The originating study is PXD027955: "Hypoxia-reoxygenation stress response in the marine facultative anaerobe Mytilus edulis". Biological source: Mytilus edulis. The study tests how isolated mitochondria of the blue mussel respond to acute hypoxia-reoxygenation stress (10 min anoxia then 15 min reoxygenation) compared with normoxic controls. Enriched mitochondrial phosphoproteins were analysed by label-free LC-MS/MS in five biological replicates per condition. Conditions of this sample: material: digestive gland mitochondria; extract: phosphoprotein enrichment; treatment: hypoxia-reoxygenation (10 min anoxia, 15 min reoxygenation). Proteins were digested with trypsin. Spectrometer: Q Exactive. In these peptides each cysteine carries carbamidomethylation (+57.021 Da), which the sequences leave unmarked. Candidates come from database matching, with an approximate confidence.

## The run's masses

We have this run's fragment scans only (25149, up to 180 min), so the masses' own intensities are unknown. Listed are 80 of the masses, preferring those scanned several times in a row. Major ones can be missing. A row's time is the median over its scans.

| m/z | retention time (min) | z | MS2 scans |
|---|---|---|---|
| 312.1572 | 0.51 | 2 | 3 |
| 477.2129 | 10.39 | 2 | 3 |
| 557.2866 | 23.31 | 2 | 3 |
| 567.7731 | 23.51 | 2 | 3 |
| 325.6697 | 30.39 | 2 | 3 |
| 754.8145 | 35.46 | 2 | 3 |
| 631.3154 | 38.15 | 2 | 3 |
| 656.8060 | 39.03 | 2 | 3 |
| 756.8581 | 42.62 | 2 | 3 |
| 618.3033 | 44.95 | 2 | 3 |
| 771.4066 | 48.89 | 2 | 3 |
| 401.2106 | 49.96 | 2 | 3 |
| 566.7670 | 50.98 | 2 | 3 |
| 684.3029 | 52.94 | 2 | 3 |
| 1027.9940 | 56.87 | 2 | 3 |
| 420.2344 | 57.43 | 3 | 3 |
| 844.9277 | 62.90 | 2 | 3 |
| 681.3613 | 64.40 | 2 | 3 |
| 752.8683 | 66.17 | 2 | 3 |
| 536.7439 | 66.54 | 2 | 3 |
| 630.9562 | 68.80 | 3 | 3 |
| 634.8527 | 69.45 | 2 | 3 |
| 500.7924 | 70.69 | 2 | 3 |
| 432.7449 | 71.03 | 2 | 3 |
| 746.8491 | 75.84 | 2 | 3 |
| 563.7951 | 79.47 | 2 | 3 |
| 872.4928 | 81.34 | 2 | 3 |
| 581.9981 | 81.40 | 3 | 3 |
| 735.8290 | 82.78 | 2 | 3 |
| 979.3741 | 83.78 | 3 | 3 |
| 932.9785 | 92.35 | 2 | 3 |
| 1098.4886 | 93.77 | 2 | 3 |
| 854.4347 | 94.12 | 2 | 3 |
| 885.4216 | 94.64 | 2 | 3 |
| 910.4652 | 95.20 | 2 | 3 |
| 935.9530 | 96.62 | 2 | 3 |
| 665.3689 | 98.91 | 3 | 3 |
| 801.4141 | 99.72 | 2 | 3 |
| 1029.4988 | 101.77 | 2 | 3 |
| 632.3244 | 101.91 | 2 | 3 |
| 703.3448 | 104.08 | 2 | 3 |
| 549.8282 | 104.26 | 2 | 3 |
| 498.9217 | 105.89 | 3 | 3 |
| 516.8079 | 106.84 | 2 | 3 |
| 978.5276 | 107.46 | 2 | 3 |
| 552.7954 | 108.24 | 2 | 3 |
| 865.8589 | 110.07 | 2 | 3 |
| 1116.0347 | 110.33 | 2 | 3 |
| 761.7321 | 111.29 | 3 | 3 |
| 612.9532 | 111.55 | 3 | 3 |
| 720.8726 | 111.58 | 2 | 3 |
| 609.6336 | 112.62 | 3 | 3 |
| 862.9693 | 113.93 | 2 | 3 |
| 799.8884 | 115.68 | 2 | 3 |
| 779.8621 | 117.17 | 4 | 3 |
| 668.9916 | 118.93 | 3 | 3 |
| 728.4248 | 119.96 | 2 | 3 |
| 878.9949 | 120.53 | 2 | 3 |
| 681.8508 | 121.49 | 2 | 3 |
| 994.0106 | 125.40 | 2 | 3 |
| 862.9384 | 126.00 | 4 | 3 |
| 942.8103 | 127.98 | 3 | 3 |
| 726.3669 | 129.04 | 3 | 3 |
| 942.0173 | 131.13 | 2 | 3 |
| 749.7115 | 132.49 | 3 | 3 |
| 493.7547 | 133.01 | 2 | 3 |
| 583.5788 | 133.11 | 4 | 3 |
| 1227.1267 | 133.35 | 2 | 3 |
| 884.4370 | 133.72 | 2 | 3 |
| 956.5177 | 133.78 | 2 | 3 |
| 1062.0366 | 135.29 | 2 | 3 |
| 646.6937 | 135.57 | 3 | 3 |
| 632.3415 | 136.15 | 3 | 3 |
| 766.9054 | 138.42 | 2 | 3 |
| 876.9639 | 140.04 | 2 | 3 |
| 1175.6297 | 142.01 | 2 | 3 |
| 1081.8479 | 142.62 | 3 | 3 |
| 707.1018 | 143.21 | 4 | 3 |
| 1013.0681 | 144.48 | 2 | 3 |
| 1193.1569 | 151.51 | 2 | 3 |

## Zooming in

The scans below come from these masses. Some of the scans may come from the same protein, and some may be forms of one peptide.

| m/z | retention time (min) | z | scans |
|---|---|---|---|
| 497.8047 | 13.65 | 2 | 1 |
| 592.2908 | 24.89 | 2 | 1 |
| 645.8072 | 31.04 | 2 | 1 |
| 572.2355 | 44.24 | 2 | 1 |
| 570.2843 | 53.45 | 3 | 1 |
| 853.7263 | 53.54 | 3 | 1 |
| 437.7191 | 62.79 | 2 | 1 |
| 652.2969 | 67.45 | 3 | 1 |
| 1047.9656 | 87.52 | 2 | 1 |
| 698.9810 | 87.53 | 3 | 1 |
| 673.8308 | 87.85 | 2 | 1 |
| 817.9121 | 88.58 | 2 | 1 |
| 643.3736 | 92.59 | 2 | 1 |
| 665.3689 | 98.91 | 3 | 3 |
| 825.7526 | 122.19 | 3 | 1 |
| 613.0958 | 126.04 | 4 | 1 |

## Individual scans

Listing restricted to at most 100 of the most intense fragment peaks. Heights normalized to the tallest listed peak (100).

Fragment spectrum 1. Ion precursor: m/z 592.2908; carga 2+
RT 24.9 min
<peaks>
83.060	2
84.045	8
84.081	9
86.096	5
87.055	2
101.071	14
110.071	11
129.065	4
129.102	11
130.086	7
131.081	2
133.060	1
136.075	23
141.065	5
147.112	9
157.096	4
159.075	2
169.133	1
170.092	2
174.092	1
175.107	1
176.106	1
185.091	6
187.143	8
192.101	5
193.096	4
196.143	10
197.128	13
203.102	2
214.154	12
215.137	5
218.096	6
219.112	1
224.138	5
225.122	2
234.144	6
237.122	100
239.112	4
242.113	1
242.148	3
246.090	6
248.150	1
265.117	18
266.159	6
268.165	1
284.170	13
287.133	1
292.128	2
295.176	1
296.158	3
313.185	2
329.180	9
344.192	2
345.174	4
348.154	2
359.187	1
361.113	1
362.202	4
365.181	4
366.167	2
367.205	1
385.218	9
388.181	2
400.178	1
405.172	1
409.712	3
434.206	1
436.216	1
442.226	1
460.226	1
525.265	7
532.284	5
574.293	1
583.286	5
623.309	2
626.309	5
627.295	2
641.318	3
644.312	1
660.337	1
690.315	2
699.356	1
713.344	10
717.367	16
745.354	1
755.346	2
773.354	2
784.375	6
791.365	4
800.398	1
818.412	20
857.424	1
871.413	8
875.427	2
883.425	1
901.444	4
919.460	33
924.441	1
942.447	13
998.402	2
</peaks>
Proposed sequence: TYTTGQFTHK
Confidence in the match: 0.99
Source protein: Phosphatidylinositol transfer protein N-terminal domain-containing protein (MEDL_17288, A0A8S3R4W8)
Annotated peaks: 237.12 -> a2, 919.46 -> y8, 136.08 -> Imm-Y, 818.41 -> y7, 265.12 -> b2, 717.37 -> y6, 101.07 -> Imm-Q, 284.17 -> y2, 110.07 -> Imm-H, 129.10 -> y1-H2O, 385.22 -> y3, 147.11 -> y1, 84.08 -> Imm-K-NH3, 84.05 -> Imm-Q-NH3, 130.09 -> y1-NH3, 266.16 -> y2-H2O, 185.09 -> internal TT-H2O, 532.28 -> y4, 141.07 -> internal TG-H2O, 583.29 -> precursor-H2O++, 901.44 -> y8-H2O, 239.11 -> internal TH, 409.71 -> y7++, 131.08 -> internal TG-CO, 348.15 -> b3-H2O, 159.08 -> internal TG, 388.18 -> internal TTGQ, 203.10 -> internal TT, 366.17 -> b3, 460.23 -> y8++, 699.36 -> y6-H2O, 175.11 -> internal TT-CO, 287.13 -> internal TGQ, 359.19 -> y6++, 800.40 -> y7-H2O, 660.34 -> y5, 367.21 -> y3-H2O

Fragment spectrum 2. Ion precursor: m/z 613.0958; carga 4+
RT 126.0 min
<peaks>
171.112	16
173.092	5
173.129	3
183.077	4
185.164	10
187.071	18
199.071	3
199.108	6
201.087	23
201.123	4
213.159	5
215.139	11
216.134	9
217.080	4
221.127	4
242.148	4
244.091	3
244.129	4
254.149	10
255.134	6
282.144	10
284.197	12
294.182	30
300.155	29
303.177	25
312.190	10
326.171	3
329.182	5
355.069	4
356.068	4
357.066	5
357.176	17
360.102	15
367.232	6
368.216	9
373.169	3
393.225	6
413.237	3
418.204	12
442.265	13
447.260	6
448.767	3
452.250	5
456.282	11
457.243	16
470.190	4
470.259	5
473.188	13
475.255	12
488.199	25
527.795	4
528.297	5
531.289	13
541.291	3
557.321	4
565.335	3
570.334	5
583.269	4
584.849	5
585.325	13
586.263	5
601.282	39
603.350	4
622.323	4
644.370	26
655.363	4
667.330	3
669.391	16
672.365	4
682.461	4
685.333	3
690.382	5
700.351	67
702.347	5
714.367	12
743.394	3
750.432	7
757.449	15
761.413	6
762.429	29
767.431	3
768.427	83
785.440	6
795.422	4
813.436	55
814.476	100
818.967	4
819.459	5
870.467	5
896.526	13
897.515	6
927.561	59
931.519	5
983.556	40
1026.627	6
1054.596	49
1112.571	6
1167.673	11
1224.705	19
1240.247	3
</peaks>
Proposed sequence: unassigned

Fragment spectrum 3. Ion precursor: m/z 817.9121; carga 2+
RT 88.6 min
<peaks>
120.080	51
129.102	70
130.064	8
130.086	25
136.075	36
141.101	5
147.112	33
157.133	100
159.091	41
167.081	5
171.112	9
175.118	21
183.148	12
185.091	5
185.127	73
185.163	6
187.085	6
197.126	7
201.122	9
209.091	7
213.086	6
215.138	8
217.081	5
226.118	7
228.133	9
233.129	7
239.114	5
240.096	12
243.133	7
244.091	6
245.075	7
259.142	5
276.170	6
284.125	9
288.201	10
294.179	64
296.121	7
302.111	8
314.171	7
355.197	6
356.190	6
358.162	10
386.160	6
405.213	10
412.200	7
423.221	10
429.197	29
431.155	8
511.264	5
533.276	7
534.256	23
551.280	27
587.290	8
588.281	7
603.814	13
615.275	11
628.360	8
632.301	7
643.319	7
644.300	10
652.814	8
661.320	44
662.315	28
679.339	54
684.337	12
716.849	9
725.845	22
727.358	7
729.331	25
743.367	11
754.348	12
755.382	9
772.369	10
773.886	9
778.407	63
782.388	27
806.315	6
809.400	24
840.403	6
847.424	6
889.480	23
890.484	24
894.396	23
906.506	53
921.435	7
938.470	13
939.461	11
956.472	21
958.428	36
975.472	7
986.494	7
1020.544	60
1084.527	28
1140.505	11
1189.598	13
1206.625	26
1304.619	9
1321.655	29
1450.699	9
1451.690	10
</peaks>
Proposed sequence: no confident match

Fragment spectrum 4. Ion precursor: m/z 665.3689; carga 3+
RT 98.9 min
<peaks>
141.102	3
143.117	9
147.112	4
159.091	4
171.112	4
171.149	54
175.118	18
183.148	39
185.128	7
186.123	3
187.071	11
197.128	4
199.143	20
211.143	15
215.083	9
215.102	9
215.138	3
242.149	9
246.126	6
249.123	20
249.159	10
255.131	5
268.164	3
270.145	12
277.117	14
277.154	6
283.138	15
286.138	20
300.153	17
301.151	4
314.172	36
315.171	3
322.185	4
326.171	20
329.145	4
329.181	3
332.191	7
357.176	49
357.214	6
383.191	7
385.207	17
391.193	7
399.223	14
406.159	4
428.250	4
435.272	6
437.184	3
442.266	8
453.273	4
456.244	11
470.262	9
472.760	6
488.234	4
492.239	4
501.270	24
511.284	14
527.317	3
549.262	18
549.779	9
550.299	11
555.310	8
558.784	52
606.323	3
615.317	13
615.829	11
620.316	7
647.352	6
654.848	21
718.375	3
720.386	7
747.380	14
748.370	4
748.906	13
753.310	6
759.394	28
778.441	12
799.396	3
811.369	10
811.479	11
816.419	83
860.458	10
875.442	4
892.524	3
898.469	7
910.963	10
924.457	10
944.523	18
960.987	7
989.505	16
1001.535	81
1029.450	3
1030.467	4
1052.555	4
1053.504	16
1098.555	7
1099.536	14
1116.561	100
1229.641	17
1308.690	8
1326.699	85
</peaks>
Proposed sequence: not identified
Part of the spectrum fits: FEELNM[Oxidation]DLFR/2 at m/z 665.31, with 175.12 -> y1, 277.12 -> b2, 322.19 -> y2, 406.16 -> b3, 435.27 -> y3, 550.30 -> y4, 924.46 -> y7, 1053.50 -> y8

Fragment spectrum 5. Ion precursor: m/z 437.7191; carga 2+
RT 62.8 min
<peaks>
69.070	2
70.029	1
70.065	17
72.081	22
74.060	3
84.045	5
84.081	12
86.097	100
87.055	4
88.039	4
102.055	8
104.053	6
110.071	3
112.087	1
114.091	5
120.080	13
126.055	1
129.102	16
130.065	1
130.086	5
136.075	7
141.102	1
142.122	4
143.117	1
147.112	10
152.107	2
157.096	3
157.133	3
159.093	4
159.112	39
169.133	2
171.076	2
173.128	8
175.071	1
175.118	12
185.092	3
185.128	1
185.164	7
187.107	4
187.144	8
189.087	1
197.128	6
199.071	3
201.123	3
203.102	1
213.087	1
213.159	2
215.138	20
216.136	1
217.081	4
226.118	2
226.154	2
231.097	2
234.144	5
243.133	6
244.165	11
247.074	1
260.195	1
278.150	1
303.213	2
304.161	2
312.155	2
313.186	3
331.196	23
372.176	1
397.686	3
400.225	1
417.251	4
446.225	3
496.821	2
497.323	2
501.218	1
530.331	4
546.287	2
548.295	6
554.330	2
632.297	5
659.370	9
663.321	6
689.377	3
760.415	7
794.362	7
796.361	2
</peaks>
Proposed sequence: LEWDPSK
Confidence in the match: 0.95
Source protein: Phosphatidylinositol transfer protein N-terminal domain-containing protein (MEDL_17288, A0A8S3R4W8)
Annotated peaks: 86.10 -> Imm-L/I, 331.20 -> y3, 215.14 -> a2, 70.07 -> Imm-P, 129.10 -> y1-H2O, 84.08 -> Imm-K-NH3, 147.11 -> y1, 102.06 -> Imm-E, 243.13 -> b2, 632.30 -> y5, 84.05 -> Imm-E-H2O, 234.14 -> y2, 130.09 -> y1-NH3, 159.09 -> Imm-W, 88.04 -> Imm-D, 446.23 -> y4, 313.19 -> y3-H2O, 216.14 -> y2-H2O

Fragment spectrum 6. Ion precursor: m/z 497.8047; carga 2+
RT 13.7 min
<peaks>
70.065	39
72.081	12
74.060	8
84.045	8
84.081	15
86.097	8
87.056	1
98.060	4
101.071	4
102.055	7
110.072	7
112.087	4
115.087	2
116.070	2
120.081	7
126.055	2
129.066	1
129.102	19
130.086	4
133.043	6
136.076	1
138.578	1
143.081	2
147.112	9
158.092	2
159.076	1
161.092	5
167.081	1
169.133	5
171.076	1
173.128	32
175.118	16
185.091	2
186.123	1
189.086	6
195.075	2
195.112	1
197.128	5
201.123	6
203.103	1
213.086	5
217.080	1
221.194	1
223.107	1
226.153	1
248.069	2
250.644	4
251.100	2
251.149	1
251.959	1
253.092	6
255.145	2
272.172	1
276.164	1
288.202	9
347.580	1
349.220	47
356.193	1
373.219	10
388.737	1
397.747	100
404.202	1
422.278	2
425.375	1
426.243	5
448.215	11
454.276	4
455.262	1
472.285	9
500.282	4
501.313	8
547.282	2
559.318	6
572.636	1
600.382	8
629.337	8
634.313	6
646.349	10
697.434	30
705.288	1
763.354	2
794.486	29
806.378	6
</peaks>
Proposed sequence: TVPPVKPTR
Confidence in the match: 0.99
Source protein: Uncharacterized protein (MEDL_67602, A0A8S3VHP3)
Annotated peaks: 397.75 -> y7++, 349.22 -> y6++, 70.07 -> Imm-P, 173.13 -> a2, 697.43 -> y6, 794.49 -> y7, 175.12 -> y1, 84.08 -> Imm-K-NH3, 72.08 -> Imm-V, 373.22 -> y3, 501.31 -> y4, 600.38 -> y5, 74.06 -> a1, 201.12 -> b2, 169.13 -> internal VP-CO, 197.13 -> internal VP, 112.09 -> Imm-R-NH3, 422.28 -> internal PPVK, 158.09 -> y1-NH3, 356.19 -> y3-NH3, 388.74 -> y7-H2O++, 226.15 -> internal KP, 276.16 -> y2, 195.11 -> internal PP
Probably co-isolated: ETESVGSER/2 at m/z 497.23, with 448.22 -> y4, 547.28 -> y5, 634.31 -> y6, 763.35 -> y7

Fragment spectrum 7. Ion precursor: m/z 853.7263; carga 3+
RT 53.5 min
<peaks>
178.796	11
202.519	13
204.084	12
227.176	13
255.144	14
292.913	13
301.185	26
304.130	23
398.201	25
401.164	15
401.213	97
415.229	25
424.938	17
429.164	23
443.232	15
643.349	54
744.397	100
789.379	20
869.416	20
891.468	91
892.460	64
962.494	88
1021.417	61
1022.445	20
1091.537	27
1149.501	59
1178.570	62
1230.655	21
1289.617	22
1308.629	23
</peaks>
Proposed sequence: ASYVNHGYEQTESEAFTNKPER with an M+2 precursor
Confidence in the match: 0.90
Source protein: Uncharacterized protein (MEDL_67602, A0A8S3VHP3)
Annotated peaks: 744.40 -> y6, 401.21 -> y3, 891.47 -> y7, 962.49 -> y8, 1178.57 -> y10, 1021.42 -> b9, 1149.50 -> b10, 643.35 -> y5, 1091.54 -> y9, 304.13 -> b3-H2O, 1289.62 -> y11-H2O

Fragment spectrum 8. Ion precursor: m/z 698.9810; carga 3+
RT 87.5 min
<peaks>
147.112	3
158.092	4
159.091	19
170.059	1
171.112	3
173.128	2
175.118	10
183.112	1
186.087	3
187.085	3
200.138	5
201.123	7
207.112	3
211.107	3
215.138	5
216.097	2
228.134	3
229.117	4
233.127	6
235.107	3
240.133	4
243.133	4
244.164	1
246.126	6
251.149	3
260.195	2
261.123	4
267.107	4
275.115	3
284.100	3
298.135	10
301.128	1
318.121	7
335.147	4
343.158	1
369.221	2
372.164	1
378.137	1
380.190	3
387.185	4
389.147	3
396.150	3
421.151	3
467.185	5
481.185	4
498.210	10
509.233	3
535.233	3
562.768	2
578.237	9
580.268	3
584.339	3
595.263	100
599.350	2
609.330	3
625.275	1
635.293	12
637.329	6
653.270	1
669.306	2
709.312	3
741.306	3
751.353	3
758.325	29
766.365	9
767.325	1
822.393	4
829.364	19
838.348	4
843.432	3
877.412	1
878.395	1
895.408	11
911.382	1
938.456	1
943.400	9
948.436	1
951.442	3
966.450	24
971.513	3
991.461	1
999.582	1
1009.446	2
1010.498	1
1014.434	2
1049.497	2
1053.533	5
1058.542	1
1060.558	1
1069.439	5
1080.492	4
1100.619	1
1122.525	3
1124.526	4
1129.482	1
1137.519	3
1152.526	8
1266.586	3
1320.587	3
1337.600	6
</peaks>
Proposed sequence: GSLEIHEEAWNAYPYCR
Confidence in the match: 0.99
Source protein: Phosphatidylinositol transfer protein N-terminal domain-containing protein (MEDL_17288, A0A8S3R4W8)
Annotated peaks: 595.26 -> y4, 758.33 -> y5, 966.45 -> b9, 829.36 -> y6, 159.09 -> Imm-W, 895.41 -> b8, 498.21 -> y3, 298.14 -> y4++, 175.12 -> y1, 766.37 -> b7, 578.24 -> y4-NH3, 943.40 -> y7, 1152.53 -> b10, 201.12 -> internal SL, 318.12 -> y2-NH3, 637.33 -> b6, 1337.60 -> b12, 233.13 -> internal YP-CO, 215.14 -> internal LE-CO, 467.19 -> internal HEEA, 261.12 -> internal YP, 267.11 -> internal HE, 335.15 -> y2, 387.19 -> b4, 243.13 -> internal LE, 481.19 -> y3-NH3, 240.13 -> b3-H2O, 158.09 -> y1-NH3, 1124.53 -> a10, 251.15 -> internal IH, 207.11 -> internal AY-CO, 380.19 -> internal EIH, 609.33 -> a6, 741.31 -> y5-NH3, 396.15 -> internal HEE, 421.15 -> internal PYC, 1320.59 -> b12-NH3, 509.23 -> internal EIHE, 235.11 -> internal AY, 186.09 -> internal NA, 669.31 -> b12++, 173.13 -> internal SL-CO, 183.11 -> internal SL-H2O, 877.41 -> b8-H2O, 372.16 -> internal AWN, 625.28 -> b11-NH3++, 378.14 -> internal HEE-H2O, 938.46 -> a9, 301.13 -> internal WN, 1129.48 -> y8, 948.44 -> b9-H2O

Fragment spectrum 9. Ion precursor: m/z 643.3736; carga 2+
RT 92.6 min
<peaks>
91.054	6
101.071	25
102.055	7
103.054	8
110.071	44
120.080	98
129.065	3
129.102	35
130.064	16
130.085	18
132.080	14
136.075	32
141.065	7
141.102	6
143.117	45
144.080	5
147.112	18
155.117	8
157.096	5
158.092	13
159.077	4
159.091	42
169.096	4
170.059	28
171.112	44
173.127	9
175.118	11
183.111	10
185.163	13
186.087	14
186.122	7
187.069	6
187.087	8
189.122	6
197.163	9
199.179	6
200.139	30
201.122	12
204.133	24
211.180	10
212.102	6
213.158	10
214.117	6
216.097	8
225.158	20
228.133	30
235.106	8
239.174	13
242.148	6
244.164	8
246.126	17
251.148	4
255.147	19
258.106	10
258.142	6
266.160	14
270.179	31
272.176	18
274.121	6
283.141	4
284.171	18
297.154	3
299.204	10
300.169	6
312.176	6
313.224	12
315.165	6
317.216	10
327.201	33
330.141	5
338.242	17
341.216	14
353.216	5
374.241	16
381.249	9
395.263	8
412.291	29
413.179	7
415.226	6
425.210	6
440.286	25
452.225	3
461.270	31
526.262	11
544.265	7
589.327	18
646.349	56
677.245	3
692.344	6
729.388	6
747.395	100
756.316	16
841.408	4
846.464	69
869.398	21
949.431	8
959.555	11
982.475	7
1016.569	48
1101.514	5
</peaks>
Proposed sequence: GLVGLVTGGASGLGK
Confidence in the match: 0.90
Source protein: 3-hydroxyacyl-CoA dehydrogenase type-2 (MEDL_30138, A0A8S3SHT2)
Annotated peaks: 747.40 -> y9, 846.46 -> y10, 646.35 -> y8, 1016.57 -> y12, 143.12 -> a2, 171.11 -> b2, 129.10 -> y1-H2O, 327.20 -> b4, 270.18 -> b3, 461.27 -> y5, 228.13 -> internal GLG, 412.29 -> a5, 440.29 -> b5, 204.13 -> y2, 147.11 -> y1, 589.33 -> y7, 130.09 -> y1-NH3, 374.24 -> y4, 186.09 -> internal GGA, 959.56 -> y11, 299.20 -> y3-H2O, 317.22 -> y3, 216.10 -> internal TGG, 186.12 -> y2-H2O, 415.23 -> y10-NH3++, 258.14 -> internal VTG, 315.17 -> y8-NH3++, 729.39 -> y9-H2O

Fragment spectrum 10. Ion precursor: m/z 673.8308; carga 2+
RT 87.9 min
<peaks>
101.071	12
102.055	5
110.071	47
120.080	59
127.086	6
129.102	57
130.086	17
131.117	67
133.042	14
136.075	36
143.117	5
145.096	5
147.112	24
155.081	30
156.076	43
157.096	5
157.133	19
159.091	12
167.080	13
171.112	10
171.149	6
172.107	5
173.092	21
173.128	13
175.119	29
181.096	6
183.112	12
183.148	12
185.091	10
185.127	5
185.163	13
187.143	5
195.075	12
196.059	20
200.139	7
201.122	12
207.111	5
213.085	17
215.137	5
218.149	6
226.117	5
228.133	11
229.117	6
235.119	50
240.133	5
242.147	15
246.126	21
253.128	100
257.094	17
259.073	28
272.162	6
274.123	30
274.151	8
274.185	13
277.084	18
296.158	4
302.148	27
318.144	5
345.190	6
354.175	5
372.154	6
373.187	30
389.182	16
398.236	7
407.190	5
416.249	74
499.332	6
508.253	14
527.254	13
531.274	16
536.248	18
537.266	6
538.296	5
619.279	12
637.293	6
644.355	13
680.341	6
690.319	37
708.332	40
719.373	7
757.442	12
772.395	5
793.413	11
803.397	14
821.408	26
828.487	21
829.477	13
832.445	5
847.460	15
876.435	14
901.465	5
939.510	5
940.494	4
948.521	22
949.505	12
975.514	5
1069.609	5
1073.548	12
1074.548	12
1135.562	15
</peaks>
Proposed sequence: no peptide assigned

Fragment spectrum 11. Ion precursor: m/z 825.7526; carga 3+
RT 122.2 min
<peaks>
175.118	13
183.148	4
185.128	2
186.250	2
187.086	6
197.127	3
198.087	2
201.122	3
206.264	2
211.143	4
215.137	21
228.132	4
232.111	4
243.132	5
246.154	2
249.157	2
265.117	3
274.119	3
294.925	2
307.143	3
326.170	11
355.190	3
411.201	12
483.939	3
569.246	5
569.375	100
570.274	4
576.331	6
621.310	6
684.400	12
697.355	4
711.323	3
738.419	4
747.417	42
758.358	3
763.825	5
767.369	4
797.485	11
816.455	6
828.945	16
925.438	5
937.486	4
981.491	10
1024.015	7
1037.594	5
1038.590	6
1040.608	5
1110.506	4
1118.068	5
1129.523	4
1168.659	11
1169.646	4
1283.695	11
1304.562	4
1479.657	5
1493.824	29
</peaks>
Proposed sequence: ELWSSSEYPLDQDKIDPLIAR
Confidence in the match: 0.99
Source protein: TOR1AIP (MEDL_7376, A0A8S3Q991)
Annotated peaks: 569.38 -> y5, 747.42 -> y13++, 1493.82 -> y13, 215.14 -> a2, 828.95 -> y14++, 175.12 -> y1, 411.20 -> b3-H2O, 684.40 -> y6, 1168.66 -> y10, 326.17 -> internal PLD, 797.49 -> y7, 1283.70 -> y11, 1024.02 -> y18++, 1040.61 -> y9, 243.13 -> b2, 183.15 -> internal PL-CO, 738.42 -> y13-H2O++, 211.14 -> internal PL, 274.12 -> internal WS, 246.15 -> y2, 185.13 -> internal IA

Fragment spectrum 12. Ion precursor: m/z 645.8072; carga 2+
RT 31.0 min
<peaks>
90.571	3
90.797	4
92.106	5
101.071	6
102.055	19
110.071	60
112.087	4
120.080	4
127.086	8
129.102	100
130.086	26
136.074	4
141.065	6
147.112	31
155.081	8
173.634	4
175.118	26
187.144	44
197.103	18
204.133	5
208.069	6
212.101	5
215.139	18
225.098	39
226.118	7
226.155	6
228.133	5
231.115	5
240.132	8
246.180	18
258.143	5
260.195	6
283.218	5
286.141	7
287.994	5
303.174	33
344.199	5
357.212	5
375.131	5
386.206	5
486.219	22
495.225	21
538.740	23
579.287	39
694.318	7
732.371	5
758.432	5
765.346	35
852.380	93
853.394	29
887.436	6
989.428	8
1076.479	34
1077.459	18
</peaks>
Proposed sequence: TLSHSADFEQR
Confidence in the match: 0.99
Source protein: Exocyst complex component Sec8 (MEDL_37198, A0A8S3STY9)
Annotated peaks: 852.38 -> y7, 110.07 -> Imm-H, 187.14 -> a2, 579.29 -> y4, 225.10 -> internal SH, 765.35 -> y6, 1076.48 -> y9, 303.17 -> y2, 175.12 -> y1, 538.74 -> y9++, 486.22 -> y8-H2O++, 495.23 -> y8++, 102.06 -> Imm-E, 197.10 -> internal SH-CO, 215.14 -> b2, 694.32 -> y5, 101.07 -> Imm-Q, 112.09 -> Imm-R-NH3, 120.08 -> Imm-F

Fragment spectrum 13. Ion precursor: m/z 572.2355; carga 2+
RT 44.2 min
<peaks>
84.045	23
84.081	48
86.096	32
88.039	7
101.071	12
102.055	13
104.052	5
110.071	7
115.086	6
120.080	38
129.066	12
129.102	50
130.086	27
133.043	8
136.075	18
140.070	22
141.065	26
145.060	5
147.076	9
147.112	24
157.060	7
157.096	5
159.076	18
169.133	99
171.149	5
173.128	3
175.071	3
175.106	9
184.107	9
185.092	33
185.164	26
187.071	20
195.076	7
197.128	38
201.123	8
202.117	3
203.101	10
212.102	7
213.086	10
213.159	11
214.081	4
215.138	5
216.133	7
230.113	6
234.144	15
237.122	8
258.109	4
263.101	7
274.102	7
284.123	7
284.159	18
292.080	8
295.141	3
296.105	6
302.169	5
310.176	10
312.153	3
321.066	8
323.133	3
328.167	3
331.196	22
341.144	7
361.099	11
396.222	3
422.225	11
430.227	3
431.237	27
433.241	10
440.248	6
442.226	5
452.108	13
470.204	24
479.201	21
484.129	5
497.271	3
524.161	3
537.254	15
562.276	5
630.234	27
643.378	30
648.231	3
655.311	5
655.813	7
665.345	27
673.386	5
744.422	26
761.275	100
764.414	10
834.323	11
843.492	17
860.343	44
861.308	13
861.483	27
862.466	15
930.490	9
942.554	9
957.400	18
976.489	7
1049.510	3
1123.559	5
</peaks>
Proposed sequence: ADPVMCCYK
Confidence in the match: 0.99
Source protein: Phosphatidylinositol transfer protein N-terminal domain-containing protein (MEDL_17288, A0A8S3R4W8)
Annotated peaks: 761.28 -> y5, 129.10 -> y1-H2O, 84.08 -> Imm-K-NH3, 860.34 -> y6, 130.09 -> y1-NH3, 630.23 -> y4, 470.20 -> y3, 147.11 -> y1, 479.20 -> y7++, 187.07 -> b2, 159.08 -> a2, 957.40 -> y7, 136.08 -> Imm-Y, 452.11 -> internal MCC, 310.18 -> y2, 133.04 -> Imm-C(cam), 88.04 -> Imm-D, 284.12 -> b3, 104.05 -> Imm-M, 484.13 -> internal CCY, 328.17 -> internal PVM, 648.23 -> internal PVMCC, 312.15 -> internal DPV
Probably co-isolated: TTVVTPIGQTK/2 at m/z 572.83, with 203.10 -> b2, 302.17 -> b3, 433.24 -> y4, 643.38 -> y6, 744.42 -> y7, 843.49 -> y8, 942.55 -> y9

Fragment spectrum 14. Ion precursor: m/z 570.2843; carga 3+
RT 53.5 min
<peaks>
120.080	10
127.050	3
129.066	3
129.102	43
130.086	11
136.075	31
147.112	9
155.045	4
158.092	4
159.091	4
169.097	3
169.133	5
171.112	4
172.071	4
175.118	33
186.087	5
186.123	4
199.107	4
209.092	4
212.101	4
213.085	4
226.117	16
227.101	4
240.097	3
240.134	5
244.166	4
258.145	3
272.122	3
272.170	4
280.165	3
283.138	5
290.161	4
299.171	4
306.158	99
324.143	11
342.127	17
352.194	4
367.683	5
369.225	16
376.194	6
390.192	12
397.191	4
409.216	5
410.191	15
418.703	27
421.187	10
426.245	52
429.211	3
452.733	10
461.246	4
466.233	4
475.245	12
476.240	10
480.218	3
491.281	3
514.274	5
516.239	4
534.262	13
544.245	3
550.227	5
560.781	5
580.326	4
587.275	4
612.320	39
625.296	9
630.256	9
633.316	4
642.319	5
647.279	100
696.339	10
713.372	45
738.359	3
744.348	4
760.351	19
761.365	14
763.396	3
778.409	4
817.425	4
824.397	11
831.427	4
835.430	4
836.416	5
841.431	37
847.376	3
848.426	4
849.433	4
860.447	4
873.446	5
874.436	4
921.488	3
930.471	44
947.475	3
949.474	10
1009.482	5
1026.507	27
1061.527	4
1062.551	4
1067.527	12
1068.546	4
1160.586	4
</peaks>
Proposed sequence: GNKENVHGLIPEDMR
Confidence in the match: 0.99
Source protein: Phosphatidylinositol transfer protein N-terminal domain-containing protein (MEDL_17288, A0A8S3R4W8)
Annotated peaks: 647.28 -> y5, 306.16 -> y2, 930.47 -> y8, 175.12 -> y1, 418.70 -> b8++, 342.13 -> internal PED, 410.19 -> b8-NH3++, 761.37 -> b7-H2O, 534.26 -> y9++, 1067.53 -> y9, 475.25 -> b9++, 390.19 -> b7++, 324.14 -> y5++, 421.19 -> y3, 696.34 -> y12-H2O++, 949.47 -> b9, 630.26 -> y5-NH3, 625.30 -> b6-NH3, 873.45 -> y7, 550.23 -> y4, 283.14 -> b3-NH3, 240.13 -> internal KE-H2O, 642.32 -> b6, 199.11 -> internal PE-CO, 209.09 -> internal PE-H2O, 227.10 -> internal PE, 171.11 -> internal GL, 172.07 -> b2, 158.09 -> y1-NH3, 272.17 -> a3, 155.05 -> b2-NH3, 429.21 -> b4, 921.49 -> a9, 258.15 -> internal KE, 480.22 -> internal ENVH

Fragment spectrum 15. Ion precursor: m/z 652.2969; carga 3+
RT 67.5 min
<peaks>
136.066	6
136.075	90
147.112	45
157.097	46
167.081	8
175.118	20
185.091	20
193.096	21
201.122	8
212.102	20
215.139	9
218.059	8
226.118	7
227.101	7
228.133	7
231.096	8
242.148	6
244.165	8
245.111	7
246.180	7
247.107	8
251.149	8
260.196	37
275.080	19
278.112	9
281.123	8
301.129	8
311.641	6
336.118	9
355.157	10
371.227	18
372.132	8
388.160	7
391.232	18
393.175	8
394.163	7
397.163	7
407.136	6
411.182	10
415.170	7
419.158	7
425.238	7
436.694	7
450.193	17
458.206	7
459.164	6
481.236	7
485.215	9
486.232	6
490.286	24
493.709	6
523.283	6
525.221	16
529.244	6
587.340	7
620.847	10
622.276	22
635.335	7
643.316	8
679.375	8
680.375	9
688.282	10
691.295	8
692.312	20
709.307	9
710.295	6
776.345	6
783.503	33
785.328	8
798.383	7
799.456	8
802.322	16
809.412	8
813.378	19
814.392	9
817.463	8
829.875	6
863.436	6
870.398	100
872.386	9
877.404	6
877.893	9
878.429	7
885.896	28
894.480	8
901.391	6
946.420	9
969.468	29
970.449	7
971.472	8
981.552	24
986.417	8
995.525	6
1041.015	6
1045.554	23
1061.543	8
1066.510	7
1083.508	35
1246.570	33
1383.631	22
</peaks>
Proposed sequence: SPNCIHYNVGCYTELK
Confidence in the match: 0.99
Source protein: Tetraspanin (MEDL_50794, A0A8S3TXL2)
Annotated peaks: 870.40 -> y7, 136.08 -> Imm-Y, 157.10 -> a2, 147.11 -> y1, 260.20 -> y2, 1083.51 -> y9, 1246.57 -> y10, 969.47 -> y8, 885.90 -> y14++, 490.29 -> y4, 622.28 -> internal PNCIH, 1383.63 -> y11, 185.09 -> b2, 212.10 -> internal PN, 692.31 -> y11++, 813.38 -> y6, 275.08 -> internal NC, 371.23 -> y3-H2O, 525.22 -> internal NCIH, 411.18 -> internal CIH, 355.16 -> b6++, 485.22 -> internal PNCI, 709.31 -> b6, 278.11 -> internal YN, 281.12 -> b3-H2O, 231.10 -> internal TE, 251.15 -> internal IH, 372.13 -> internal PNC, 301.13 -> internal HY, 691.30 -> b6-H2O, 167.08 -> b2-H2O, 986.42 -> b8, 218.06 -> internal GC, 415.17 -> internal HYN, 394.16 -> internal YTE, 436.69 -> b7++, 635.34 -> y5-H2O, 459.16 -> b4, 493.71 -> b8++

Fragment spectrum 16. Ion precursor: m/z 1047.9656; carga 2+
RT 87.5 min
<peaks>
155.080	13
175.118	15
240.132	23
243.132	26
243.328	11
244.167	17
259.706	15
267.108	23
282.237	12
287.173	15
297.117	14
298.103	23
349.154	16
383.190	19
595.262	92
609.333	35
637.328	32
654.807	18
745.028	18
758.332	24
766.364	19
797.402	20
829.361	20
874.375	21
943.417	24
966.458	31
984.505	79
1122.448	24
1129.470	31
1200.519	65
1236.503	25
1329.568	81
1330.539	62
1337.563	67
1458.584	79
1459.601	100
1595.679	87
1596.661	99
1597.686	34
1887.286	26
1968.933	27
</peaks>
The same neutral mass as scan 8, in a different charge state and at about the same time. Recurring here: that scan's b7, b9, y1, y4, y5, y6, y7 and y8.
Proposed sequence: GSLEIHEEAWNAYPYCR
Confidence in the match: 0.99
Source protein: Phosphatidylinositol transfer protein N-terminal domain-containing protein (MEDL_17288, A0A8S3R4W8)
Annotated peaks: 595.26 -> y4, 1595.68 -> y12, 1329.57 -> y10, 1458.58 -> y11, 1200.52 -> y9, 609.33 -> a6, 637.33 -> b6, 1129.47 -> y8, 966.46 -> b9, 243.13 -> internal LE, 758.33 -> y5, 943.42 -> y7, 240.13 -> b3-H2O, 267.11 -> internal HE, 829.36 -> y6, 766.36 -> b7, 175.12 -> y1

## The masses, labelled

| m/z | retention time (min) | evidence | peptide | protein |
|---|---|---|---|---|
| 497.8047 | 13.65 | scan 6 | TVPPVKPTR | Uncharacterized protein (A0A8S3VHP3) |
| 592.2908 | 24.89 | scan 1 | TYTTGQFTHK | Phosphatidylinositol transfer protein N-terminal domain-containing protein (A0A8S3R4W8) |
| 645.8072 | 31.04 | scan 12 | TLSHSADFEQR | Exocyst complex component Sec8 (A0A8S3STY9) |
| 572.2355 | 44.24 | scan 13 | ADPVMCCYK | Phosphatidylinositol transfer protein N-terminal domain-containing protein (A0A8S3R4W8) |
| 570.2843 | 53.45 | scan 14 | GNKENVHGLIPEDMR | Phosphatidylinositol transfer protein N-terminal domain-containing protein (A0A8S3R4W8) |
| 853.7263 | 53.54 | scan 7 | ASYVNHGYEQTESEAFTNKPER with an M+2 precursor | Uncharacterized protein (A0A8S3VHP3) |
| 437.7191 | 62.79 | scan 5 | LEWDPSK | Phosphatidylinositol transfer protein N-terminal domain-containing protein (A0A8S3R4W8) |
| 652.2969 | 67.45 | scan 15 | SPNCIHYNVGCYTELK | Tetraspanin (A0A8S3TXL2) |
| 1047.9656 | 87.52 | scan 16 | GSLEIHEEAWNAYPYCR | Phosphatidylinositol transfer protein N-terminal domain-containing protein (A0A8S3R4W8) |
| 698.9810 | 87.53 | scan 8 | GSLEIHEEAWNAYPYCR | Phosphatidylinositol transfer protein N-terminal domain-containing protein (A0A8S3R4W8) |
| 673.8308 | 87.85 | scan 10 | unassigned | - |
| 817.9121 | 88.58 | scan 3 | unassigned | - |
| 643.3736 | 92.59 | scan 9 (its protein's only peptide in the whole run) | GLVGLVTGGASGLGK | 3-hydroxyacyl-CoA dehydrogenase type-2 (A0A8S3SHT2) (rests on one peptide) |
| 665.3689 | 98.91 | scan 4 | unassigned | - |
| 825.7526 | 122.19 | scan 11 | ELWSSSEYPLDQDKIDPLIAR | TOR1AIP (A0A8S3Q991) |
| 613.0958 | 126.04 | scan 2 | unassigned | - |

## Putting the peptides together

- Scans 1, 5, 8, 13, 14 and 16: 5 peptides of Phosphatidylinositol transfer protein N-terminal domain-containing protein (MEDL_17288, A0A8S3R4W8). These scans cover residues 69-78, 97-113, 139-153, 174-180 and 199-207 of its 286 residues.
- Scans 6 and 7: 2 peptides of Uncharacterized protein (MEDL_67602, A0A8S3VHP3). These scans cover residues 92-113 and 121-129 of its 225 residues.